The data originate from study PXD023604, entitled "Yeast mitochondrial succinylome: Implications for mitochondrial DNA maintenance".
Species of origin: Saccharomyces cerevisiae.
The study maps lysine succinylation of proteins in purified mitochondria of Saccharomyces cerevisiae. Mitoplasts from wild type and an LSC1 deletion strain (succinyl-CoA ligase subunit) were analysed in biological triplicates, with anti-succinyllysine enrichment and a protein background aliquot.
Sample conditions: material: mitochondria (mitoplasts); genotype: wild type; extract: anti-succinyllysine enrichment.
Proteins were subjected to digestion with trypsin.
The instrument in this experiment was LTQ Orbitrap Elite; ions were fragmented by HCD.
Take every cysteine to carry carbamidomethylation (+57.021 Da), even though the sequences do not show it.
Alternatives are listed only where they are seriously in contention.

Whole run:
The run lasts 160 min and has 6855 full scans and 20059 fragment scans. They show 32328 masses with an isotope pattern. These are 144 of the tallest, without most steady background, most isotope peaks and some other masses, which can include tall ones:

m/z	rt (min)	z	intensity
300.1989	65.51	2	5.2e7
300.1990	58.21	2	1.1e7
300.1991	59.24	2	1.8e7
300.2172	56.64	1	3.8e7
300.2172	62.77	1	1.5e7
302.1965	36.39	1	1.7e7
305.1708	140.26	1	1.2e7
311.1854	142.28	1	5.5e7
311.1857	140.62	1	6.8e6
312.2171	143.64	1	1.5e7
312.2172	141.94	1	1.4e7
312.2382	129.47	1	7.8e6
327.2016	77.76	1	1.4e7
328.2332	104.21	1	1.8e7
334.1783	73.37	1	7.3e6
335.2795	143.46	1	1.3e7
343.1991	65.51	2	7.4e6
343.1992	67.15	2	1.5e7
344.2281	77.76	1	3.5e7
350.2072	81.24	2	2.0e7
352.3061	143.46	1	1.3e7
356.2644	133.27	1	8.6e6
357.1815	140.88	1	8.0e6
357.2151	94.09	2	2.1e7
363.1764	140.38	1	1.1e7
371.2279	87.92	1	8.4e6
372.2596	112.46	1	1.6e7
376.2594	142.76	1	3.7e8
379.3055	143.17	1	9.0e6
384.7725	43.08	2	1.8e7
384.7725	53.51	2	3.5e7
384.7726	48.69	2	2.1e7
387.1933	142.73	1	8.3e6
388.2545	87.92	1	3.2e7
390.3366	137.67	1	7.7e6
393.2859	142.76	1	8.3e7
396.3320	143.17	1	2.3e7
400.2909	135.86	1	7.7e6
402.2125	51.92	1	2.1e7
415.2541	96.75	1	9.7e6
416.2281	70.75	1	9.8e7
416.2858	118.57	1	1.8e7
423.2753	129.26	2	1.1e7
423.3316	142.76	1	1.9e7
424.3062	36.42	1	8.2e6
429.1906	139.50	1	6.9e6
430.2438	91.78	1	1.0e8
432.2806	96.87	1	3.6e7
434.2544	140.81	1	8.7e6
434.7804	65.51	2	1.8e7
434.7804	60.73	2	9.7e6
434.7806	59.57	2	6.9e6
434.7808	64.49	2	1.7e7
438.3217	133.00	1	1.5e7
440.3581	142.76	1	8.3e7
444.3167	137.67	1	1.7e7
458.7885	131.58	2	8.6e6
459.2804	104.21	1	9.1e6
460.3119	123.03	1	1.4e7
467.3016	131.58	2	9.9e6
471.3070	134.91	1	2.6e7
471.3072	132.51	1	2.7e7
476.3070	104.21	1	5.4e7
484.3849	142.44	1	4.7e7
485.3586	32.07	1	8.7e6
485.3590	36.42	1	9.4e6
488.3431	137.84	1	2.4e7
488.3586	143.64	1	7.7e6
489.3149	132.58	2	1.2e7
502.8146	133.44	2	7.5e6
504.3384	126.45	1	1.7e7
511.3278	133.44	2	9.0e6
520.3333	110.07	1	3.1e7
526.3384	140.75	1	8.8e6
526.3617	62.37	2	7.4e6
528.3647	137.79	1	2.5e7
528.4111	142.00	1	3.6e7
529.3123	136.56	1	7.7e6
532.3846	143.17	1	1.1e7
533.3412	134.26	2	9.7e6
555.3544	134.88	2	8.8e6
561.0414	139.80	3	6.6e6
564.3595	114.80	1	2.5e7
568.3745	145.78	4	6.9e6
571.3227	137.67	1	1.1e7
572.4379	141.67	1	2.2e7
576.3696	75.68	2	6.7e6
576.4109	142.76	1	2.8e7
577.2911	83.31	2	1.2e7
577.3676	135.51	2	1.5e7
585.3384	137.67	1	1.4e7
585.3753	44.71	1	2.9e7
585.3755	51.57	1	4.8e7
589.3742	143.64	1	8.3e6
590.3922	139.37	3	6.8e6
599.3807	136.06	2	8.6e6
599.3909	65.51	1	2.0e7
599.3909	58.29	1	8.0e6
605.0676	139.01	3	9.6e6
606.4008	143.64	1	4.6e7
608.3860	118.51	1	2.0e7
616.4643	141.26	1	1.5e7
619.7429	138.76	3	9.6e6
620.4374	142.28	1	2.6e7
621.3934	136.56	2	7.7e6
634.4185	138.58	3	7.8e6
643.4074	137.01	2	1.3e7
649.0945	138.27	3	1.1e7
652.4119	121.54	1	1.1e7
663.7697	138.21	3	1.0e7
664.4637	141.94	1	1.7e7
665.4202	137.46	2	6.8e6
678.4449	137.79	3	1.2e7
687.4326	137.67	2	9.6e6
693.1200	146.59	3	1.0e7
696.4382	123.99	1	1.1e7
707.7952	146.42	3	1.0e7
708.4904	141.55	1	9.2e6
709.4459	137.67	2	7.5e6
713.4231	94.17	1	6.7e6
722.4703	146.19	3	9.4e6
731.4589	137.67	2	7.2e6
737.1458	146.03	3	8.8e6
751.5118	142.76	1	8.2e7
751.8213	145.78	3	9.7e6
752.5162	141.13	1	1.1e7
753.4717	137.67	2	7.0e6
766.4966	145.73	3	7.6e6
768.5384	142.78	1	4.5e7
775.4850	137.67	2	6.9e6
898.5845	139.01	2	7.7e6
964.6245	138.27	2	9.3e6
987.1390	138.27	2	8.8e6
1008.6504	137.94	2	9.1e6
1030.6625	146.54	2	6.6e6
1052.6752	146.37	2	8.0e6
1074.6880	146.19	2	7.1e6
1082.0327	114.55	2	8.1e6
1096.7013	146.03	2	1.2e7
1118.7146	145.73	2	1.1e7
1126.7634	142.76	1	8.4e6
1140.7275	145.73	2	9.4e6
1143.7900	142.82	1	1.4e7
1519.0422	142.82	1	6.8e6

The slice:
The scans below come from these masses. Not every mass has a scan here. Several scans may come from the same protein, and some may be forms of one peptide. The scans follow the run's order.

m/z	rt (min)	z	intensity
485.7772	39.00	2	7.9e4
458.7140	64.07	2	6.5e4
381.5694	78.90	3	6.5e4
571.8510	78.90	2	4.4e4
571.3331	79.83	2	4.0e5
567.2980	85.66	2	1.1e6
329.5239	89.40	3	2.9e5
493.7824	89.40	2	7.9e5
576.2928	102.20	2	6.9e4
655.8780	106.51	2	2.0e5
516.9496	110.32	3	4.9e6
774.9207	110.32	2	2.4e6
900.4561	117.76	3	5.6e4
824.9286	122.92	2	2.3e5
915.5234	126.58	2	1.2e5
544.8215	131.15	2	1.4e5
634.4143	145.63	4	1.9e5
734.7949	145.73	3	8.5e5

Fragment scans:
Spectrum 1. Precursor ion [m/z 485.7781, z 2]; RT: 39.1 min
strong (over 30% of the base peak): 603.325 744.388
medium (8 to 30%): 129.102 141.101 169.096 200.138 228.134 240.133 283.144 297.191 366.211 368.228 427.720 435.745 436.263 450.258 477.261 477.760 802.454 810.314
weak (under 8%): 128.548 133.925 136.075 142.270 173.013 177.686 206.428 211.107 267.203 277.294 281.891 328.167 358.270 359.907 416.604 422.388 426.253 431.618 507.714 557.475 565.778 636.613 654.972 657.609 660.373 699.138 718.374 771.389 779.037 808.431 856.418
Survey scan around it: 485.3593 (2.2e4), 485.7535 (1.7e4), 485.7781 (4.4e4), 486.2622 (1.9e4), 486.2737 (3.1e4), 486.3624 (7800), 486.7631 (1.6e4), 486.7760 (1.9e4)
Interpreted peaks: y5 (603.325) | y6++ +K (366.211) | y7 +A (802.454) | y8++ +P (450.258) | b2 +AP (169.096) | b3 +A (240.133) | b4 +K (368.228) | a2 (141.101) | parent-NH3++ (477.261) | int PAK (297.191)
Sequence: APAKPFSPR
Posterior probability: 95%

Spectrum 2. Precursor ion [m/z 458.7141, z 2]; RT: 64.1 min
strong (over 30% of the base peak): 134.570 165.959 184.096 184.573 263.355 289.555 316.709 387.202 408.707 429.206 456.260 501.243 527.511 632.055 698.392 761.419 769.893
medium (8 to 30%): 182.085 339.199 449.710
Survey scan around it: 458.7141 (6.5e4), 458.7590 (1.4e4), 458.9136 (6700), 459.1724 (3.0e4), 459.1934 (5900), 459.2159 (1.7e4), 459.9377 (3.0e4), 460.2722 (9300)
Interpreted peaks: none made
Sequence: unidentified

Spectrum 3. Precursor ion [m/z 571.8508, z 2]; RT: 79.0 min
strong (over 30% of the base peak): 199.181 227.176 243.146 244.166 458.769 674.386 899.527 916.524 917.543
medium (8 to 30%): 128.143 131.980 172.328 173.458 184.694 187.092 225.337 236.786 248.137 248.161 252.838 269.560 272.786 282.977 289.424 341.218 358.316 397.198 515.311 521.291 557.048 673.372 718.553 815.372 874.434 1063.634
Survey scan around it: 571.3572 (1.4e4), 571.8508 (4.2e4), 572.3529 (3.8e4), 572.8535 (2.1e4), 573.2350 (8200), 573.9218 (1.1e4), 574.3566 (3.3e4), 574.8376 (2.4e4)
Interpreted peaks: y2 +PK (244.166) | y6 (674.386) | y8 +NK (916.524) | y8++ (458.769) | y9++ +L (515.311) | b2 +LL (227.176) | b3 +N (341.218) | b8 (899.527) | a2 (199.181) | int NK (243.146)
Sequence: LLNKPSVFPK
Posterior probability: 98%

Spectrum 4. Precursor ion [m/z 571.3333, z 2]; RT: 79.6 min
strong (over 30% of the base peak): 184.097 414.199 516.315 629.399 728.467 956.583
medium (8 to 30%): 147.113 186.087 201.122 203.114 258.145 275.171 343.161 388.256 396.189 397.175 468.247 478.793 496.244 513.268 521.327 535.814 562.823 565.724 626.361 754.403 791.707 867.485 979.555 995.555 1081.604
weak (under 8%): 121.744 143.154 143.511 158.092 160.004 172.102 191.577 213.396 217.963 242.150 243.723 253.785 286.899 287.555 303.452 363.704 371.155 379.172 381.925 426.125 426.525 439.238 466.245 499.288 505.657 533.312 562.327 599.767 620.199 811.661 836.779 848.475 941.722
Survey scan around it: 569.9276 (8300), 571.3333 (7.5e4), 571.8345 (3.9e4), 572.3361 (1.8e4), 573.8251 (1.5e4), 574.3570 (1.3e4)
Interpreted peaks: y1 +K (147.113) | y2 +Q (275.171) | y3 +L (388.256) | y4 +Q (516.315) | y5 +I (629.399) | y6 +V (728.467) | y7 +K(succ) (956.583) | y7++ (478.793) | y8++ +N (535.814) | b2 +AN (186.087) | b3 +K(succ) (414.199) | b4 +V (513.268) | b6 +IQ (754.403) | b8 +LQ (995.555) | y2-NH3 (258.145) | y4-NH3 (499.288) | b3-H2O (396.189) | b3-NH3 (397.175) | b4-NH3 (496.244) | a2 (158.092) | parent-H2O++ (562.327) | parent-NH3++ (562.823) | int IQ (242.150) | int NK(succ) (343.161)
Sequence: ANK(succ)VIQLQK
Posterior probability: 99%

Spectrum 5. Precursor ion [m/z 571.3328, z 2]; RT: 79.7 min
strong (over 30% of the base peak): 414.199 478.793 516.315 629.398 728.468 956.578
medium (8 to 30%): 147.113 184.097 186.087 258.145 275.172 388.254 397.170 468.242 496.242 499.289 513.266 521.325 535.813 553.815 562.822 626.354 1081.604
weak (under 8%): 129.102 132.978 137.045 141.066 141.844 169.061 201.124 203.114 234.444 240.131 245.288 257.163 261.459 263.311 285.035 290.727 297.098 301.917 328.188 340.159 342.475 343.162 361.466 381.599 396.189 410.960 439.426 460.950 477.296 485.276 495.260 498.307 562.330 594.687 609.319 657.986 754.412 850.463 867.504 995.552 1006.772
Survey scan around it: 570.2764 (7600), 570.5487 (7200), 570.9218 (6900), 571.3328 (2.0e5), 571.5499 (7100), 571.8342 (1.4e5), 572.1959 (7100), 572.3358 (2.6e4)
The same precursor as scan 4 and at about the same time. Shared peaks include scan 4's y2, y3, y4, y5, y6, y7, y7++ and y8++.
Interpreted peaks: y1 +K (147.113) | y2 +Q (275.172) | y3 +L (388.254) | y4 +Q (516.315) | y5 +I (629.398) | y6 +V (728.468) | y7 +K(succ) (956.578) | y7++ (478.793) | y8++ +N (535.813) | b2 +AN (186.087) | b3 +K(succ) (414.199) | b4 +V (513.266) | b5 +I (626.354) | b6 +Q (754.412) | b8 +LQ (995.552) | y1-H2O (129.102) | y2-H2O (257.163) | y2-NH3 (258.145) | y4-H2O (498.307) | y4-NH3 (499.289) | b2-NH3 (169.061) | b3-H2O (396.189) | b3-NH3 (397.170) | b4-H2O (495.260) | b4-NH3 (496.242) | b5-NH3 (609.319) | b7-NH3 (850.463) | parent-H2O++ (562.330) | parent-NH3++ (562.822) | int K(succ)V (328.188) | int NK(succ) (343.162)
Sequence: ANK(succ)VIQLQK
Posterior probability: 99%

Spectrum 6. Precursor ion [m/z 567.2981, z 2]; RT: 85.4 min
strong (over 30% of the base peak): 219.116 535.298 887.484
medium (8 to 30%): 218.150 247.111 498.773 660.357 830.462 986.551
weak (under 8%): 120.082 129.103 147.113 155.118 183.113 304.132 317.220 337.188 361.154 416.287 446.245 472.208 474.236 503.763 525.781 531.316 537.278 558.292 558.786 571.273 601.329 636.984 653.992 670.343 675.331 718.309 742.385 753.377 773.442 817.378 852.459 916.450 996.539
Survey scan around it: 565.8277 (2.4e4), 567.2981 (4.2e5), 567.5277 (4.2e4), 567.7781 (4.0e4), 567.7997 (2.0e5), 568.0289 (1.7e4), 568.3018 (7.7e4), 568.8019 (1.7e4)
Interpreted peaks: y1 +K (147.113) | y2 +A (218.150) | y3 +V (317.220) | y9 (986.551) | b7 (817.378) | b8 +V (916.450) | y1-H2O (129.103) | b7-CH4SO (753.377) | parent-CH4SO++ (535.298) | parent-H2O++ (558.292) | parent-NH3++ (558.786)
Sequence: M(ox)GEALAK(succ)VAK
Posterior probability: 50%

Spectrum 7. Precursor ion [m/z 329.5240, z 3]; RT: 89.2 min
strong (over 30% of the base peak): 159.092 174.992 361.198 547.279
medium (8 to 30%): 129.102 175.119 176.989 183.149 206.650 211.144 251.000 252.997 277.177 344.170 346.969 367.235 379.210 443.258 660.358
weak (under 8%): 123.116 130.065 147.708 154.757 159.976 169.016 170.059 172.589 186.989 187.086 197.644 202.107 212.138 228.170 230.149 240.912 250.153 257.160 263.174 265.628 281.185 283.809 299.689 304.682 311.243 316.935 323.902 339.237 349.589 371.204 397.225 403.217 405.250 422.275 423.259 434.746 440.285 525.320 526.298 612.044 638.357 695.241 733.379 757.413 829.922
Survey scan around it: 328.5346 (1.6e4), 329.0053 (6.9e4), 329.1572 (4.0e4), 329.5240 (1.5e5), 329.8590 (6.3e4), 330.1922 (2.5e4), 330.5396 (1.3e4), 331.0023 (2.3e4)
Interpreted peaks: y1 +R (175.119) | y2 +W (361.198) | y3 +W (547.279) | y4 +L (660.358) | y5 +P (757.413) | y5++ (379.210) | y6++ +K (443.258) | b2 +TK (230.149) | b4 +PL (440.285) | y2-NH3 (344.170) | y2-NH3++ (172.589) | y3-NH3++ (265.628) | y6-NH3++ (434.746) | b2-H2O (212.138) | b4-H2O (422.275) | b4-NH3 (423.259) | b5-H2O++ (304.682) | int PL-CO (183.149) | int PL (211.144) | int KPL (339.237) | int PLW (397.225) | int KPLW (525.320) | imm W (159.092)
Sequence: TKPLWWR
Posterior probability: 99%

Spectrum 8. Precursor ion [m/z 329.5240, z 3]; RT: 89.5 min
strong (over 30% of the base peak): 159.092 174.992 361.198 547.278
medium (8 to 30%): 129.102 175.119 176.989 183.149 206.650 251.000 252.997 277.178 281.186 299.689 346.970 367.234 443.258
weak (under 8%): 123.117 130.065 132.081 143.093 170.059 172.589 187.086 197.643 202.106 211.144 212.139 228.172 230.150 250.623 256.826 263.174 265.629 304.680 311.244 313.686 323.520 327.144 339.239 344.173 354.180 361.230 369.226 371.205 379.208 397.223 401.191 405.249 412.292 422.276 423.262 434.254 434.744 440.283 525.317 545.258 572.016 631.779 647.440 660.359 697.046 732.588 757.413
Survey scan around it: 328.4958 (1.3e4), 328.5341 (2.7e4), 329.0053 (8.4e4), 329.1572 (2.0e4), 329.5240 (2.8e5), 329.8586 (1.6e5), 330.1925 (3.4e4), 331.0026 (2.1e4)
The same precursor as scan 7 and at about the same time. Recurring here: that scan's b4, y1, y2, y3, y4, y5, y5++ and y6++.
Interpreted peaks: y1 +R (175.119) | y2 +W (361.198) | y3 +W (547.278) | y4 +L (660.359) | y5 +P (757.413) | y5++ (379.208) | y6++ +K (443.258) | b2 +TK (230.150) | b4 +PL (440.283) | b5++ +W (313.686) | y2-NH3 (344.173) | y2-NH3++ (172.589) | y3-NH3++ (265.629) | y6-NH3++ (434.744) | b2-H2O (212.139) | b4-H2O (422.276) | b4-NH3 (423.262) | b5-H2O++ (304.680) | a4 (412.292) | parent-H2O+++ (323.520) | int PL-CO (183.149) | int PL (211.144) | int KPL (339.239) | int PLW (397.223) | int KPLW (525.317) | imm W (159.092)
Sequence: TKPLWWR
Posterior probability: 99%

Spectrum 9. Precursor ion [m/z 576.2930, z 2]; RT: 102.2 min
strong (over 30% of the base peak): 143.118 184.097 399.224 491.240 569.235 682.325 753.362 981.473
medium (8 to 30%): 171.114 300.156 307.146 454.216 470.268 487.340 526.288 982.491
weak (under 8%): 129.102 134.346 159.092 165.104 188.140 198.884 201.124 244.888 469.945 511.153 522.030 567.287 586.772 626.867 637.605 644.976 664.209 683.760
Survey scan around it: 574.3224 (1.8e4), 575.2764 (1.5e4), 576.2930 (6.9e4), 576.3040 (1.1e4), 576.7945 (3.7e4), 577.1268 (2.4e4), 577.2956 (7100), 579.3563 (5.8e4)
Interpreted peaks: y2 +CK (307.146) | y3 +F (454.216) | y4 +D (569.235) | y5 +I (682.325) | y6 +A (753.362) | y7 +K(succ) (981.473) | y7++ (491.240) | b2 +GI (171.114) | b3 +K(succ) (399.224) | b4 +A (470.268) | y1-H2O (129.102) | a2 (143.118) | parent-H2O++ (567.287) | int K(succ)A (300.156)
Sequence: GIK(succ)AIDFCK
Posterior probability: 99%

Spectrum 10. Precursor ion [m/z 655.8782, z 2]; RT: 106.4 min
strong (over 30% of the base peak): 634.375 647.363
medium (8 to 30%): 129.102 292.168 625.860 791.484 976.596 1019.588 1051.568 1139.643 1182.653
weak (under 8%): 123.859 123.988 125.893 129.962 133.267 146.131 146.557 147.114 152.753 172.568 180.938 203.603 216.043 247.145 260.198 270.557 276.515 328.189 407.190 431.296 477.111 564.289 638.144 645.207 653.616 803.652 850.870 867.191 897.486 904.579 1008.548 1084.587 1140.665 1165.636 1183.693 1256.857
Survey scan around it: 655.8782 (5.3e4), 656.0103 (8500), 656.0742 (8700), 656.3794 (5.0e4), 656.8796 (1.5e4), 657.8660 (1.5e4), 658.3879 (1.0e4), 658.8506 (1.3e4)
Interpreted peaks: none made
Sequence: no confident match

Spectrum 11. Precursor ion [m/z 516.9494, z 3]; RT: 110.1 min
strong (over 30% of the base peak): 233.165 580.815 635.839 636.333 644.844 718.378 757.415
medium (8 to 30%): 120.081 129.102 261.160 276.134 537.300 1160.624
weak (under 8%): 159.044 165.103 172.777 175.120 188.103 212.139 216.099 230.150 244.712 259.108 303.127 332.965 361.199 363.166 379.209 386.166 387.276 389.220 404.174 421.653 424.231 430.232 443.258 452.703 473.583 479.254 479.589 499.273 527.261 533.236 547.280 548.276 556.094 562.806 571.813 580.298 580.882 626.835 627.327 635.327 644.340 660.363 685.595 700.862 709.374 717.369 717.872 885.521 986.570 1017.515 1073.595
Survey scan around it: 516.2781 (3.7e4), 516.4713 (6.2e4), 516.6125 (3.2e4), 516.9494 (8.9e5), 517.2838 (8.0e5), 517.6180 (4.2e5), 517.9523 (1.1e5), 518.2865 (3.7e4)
Compared with scan 7, the neutral mass is about 562.28 Da heavier. The peaks in common include scan 7's y1, y2, y3, y4, y5, y5++ and y6++.
Interpreted peaks: y1 +R (175.120) | y2 +W (361.199) | y3 +W (547.280) | y4 +L (660.363) | y5 +P (757.415) | y5++ (379.209) | y6 +K (885.521) | y6++ (443.258) | y7 +T (986.570) | y8 +S (1073.595) | y8++ (537.300) | y9 +S (1160.624) | y9++ (580.815) | y10++ +Q (644.844) | y10+++ (430.232) | y11++ +F (718.378) | y11+++ (479.254) | b2 +IF (261.160) | b3 +Q (389.220) | y9-H2O++ (571.813) | y10-H2O++ (635.839) | y10-NH3++ (636.333) | y11-H2O++ (709.374) | a2 (233.165) | int QS-CO (188.103) | int TK-H2O (212.139) | int QS (216.099) | int TK (230.150) | int FQ (276.134) | int FQS (363.166) | imm F (120.081) | y11+++ iso1 (479.589)
Sequence: IFQSSTKPLWWR
Posterior probability: 99%

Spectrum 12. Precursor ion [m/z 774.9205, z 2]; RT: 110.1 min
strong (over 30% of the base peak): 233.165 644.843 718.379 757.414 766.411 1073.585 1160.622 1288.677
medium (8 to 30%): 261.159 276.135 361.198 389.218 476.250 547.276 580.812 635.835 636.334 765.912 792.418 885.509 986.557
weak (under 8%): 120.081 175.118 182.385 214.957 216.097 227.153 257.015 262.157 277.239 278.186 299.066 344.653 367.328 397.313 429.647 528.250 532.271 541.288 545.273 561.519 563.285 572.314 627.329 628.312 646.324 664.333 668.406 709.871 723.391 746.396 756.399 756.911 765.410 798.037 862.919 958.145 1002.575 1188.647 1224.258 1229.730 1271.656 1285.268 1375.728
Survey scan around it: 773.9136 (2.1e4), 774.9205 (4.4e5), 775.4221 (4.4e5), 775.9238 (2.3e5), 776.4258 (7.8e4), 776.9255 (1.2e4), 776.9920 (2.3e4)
The same neutral mass as scan 11, at another charge and at about the same time. The peaks in common include that scan's y5, y6, y7, y8, y9, y9++, y10++ and y11++.
Interpreted peaks: y1 +R (175.118) | y2 +W (361.198) | y3 +W (547.276) | y5 +PL (757.414) | y6 +K (885.509) | y7 +T (986.557) | y8 +S (1073.585) | y9 +S (1160.622) | y9++ (580.812) | y10 +Q (1288.677) | y10++ (644.843) | y11++ +F (718.379) | b2 +IF (261.159) | b3 +Q (389.218) | b4 +S (476.250) | b5 +S (563.285) | b6 +T (664.333) | b7 +K (792.418) | b10 +PLW (1188.647) | y10-NH3 (1271.656) | y10-H2O++ (635.835) | y10-NH3++ (636.334) | y11-NH3++ (709.871) | b5-H2O (545.273) | b6-H2O (646.324) | a2 (233.165) | parent-H2O++ (765.912) | parent-NH3++ (766.411) | int QS (216.097) | int FQ (276.135) | imm F (120.081)
Sequence: IFQSSTKPLWWR
Posterior probability: 99%

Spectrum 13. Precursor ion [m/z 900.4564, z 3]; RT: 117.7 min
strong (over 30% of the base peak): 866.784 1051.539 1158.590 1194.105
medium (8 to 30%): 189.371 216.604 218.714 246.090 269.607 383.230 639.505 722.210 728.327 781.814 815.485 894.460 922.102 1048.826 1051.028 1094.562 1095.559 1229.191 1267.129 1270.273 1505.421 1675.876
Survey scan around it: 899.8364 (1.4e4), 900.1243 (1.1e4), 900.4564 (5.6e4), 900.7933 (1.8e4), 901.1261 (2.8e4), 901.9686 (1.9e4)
Interpreted peaks: none made
Sequence: none found

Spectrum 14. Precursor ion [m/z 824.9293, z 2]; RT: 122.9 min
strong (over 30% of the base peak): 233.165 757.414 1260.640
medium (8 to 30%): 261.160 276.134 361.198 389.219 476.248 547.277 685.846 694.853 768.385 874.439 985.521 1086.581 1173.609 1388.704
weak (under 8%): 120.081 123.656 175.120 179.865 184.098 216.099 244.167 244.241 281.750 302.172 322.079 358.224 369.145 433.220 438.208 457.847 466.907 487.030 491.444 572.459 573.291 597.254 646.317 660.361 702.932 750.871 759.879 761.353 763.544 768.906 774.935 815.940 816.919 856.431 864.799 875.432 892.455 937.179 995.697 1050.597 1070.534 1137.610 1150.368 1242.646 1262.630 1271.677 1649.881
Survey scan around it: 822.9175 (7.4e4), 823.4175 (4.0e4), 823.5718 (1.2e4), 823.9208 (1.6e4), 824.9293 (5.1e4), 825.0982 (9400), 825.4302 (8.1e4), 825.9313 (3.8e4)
Against scan 12, this peptide measures about 100.02 Da heavier. The peaks in common include scan 12's b2, b3, b4, y1, y2, y3 and y5. Moved by the same mass: that scan's b7 to 892.455, y6 to 985.521, y7 to 1086.581, y8 to 1173.609, y9 to 1260.640.
Interpreted peaks: y1 +R (175.120) | y2 +W (361.198) | y3 +W (547.277) | y4 +L (660.361) | y5 +P (757.414) | y6 +K(succ) (985.521) | y7 +T (1086.581) | y8 +S (1173.609) | y9 +S (1260.640) | y10 +Q (1388.704) | y10++ (694.853) | y11++ +F (768.385) | b2 +IF (261.160) | b3 +Q (389.219) | b4 +S (476.248) | b7 +STK(succ) (892.455) | y9-H2O (1242.646) | y10-H2O++ (685.846) | y11-NH3++ (759.879) | b6-H2O (646.317) | b7-H2O (874.439) | b7-NH3++ (438.208) | a2 (233.165) | int QS (216.099) | int FQ (276.134) | imm F (120.081)
Sequence: IFQSSTK(succ)PLWWR
Posterior probability: 99%

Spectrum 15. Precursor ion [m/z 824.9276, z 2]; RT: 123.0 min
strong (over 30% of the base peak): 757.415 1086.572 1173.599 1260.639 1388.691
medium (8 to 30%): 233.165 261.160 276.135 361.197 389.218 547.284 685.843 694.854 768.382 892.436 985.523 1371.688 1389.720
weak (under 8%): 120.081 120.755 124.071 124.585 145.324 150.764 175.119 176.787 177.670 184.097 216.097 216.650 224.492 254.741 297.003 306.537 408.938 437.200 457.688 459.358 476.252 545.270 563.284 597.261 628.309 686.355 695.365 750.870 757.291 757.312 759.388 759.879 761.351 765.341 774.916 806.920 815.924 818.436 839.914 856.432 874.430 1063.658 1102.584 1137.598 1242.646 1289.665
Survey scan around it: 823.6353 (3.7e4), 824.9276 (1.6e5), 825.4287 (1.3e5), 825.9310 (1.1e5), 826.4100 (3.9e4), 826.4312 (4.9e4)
Same precursor as scan 14 and at about the same time. Recurring here: scan 14's y5, y6, y7, y8, y9, y10, y10++ and y11++.
Interpreted peaks: y1 +R (175.119) | y2 +W (361.197) | y3 +W (547.284) | y5 +PL (757.415) | y6 +K(succ) (985.523) | y7 +T (1086.572) | y8 +S (1173.599) | y9 +S (1260.639) | y10 +Q (1388.691) | y10++ (694.854) | y11++ +F (768.382) | b2 +IF (261.160) | b3 +Q (389.218) | b4 +S (476.252) | b5 +S (563.284) | b7 +TK(succ) (892.436) | b9 +PL (1102.584) | y9-H2O (1242.646) | y10-NH3 (1371.688) | y10-H2O++ (685.843) | y11-H2O++ (759.388) | y11-NH3++ (759.879) | b5-H2O (545.270) | b7-H2O (874.430) | a2 (233.165) | parent-H2O++ (815.924) | int QS (216.097) | int FQ (276.135) | imm F (120.081)
Sequence: IFQSSTK(succ)PLWWR
Posterior probability: 99%

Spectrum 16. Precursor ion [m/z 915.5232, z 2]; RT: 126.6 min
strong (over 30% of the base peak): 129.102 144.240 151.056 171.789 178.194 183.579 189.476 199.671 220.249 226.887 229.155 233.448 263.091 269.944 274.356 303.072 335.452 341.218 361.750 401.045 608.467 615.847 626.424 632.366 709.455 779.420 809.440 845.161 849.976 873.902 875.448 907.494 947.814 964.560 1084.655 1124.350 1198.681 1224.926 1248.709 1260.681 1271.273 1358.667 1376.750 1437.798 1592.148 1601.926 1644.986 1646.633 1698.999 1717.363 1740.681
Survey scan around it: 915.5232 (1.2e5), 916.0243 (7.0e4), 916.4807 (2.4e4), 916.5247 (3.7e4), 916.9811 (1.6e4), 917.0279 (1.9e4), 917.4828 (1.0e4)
Interpreted peaks: y2 +PL (229.155) | y6 (632.366) | y8 +FQ (907.494) | y11 +QK(succ)I (1376.750) | y13++ +QL (809.440) | b3 +VIQ (341.218) | b9 (1198.681) | b14++ (849.976) | y10-H2O++ (615.847)
Sequence: VIQLQK(succ)IFQSSTKPL
Posterior probability: 85%

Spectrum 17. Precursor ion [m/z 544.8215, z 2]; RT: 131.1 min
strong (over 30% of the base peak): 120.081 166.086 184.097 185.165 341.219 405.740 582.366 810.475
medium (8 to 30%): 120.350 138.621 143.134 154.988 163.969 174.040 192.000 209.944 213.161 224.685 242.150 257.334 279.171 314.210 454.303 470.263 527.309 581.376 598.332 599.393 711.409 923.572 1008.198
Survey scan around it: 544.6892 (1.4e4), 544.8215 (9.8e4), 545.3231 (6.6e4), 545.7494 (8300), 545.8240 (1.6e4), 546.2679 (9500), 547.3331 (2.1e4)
Interpreted peaks: y1 +F (166.086) | y2 +I (279.171) | b2 +VI (213.161) | b3 +Q (341.219) | b4 +L (454.303) | b5 +Q (582.366) | b6 +K(succ) (810.475) | b6++ (405.740) | a2 (185.165) | int IQ (242.150) | int LQK(succ) (470.263) | imm F (120.081)
Sequence: VIQLQK(succ)IF
Posterior probability: 90%

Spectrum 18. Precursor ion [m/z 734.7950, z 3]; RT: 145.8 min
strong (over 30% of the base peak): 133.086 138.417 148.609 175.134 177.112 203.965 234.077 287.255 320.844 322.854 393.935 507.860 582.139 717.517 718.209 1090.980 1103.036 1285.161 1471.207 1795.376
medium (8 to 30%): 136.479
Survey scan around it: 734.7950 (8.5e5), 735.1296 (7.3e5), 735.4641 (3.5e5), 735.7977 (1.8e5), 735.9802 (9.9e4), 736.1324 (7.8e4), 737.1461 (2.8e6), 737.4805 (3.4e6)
Interpreted peaks: none made
Sequence: no confident match

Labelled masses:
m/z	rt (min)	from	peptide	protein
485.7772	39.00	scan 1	APAKPFSPR	FMP45
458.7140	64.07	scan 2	unlabelled	-
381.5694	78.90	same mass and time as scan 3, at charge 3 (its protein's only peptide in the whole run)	LLNKPSVFPK	MRPL31 (rests on one peptide)
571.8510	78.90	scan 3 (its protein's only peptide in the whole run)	LLNKPSVFPK	MRPL31 (rests on one peptide)
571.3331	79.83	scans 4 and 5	ANK(succ)VIQLQK	COX7
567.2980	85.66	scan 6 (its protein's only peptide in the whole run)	M(ox)GEALAK(succ)VAK (only a guess)	AAD3, if the peptide is right (rests on one peptide)
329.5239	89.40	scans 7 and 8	TKPLWWR	COX7
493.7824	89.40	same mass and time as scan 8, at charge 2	TKPLWWR	COX7
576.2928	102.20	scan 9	GIK(succ)AIDFCK	MRPL19
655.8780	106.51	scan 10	unlabelled	-
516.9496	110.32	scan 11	IFQSSTKPLWWR	COX7
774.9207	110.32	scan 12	IFQSSTKPLWWR	COX7
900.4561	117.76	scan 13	unlabelled	-
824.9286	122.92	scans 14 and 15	IFQSSTK(succ)PLWWR	COX7
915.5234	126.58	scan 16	VIQLQK(succ)IFQSSTKPL	COX7
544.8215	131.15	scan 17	VIQLQK(succ)IF	COX7
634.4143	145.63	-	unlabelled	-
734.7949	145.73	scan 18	probably a PEG-type polymer or detergent, one of a series with steps of C2H4O	-

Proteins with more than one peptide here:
- Scans 4, 5, 7, 8, 11, 12, 14, 15, 16 and 17: 5 peptides of Cytochrome c oxidase subunit 7, mitochondrial (COX7, P10174). These scans cover residues 2-22 of its 60 residues.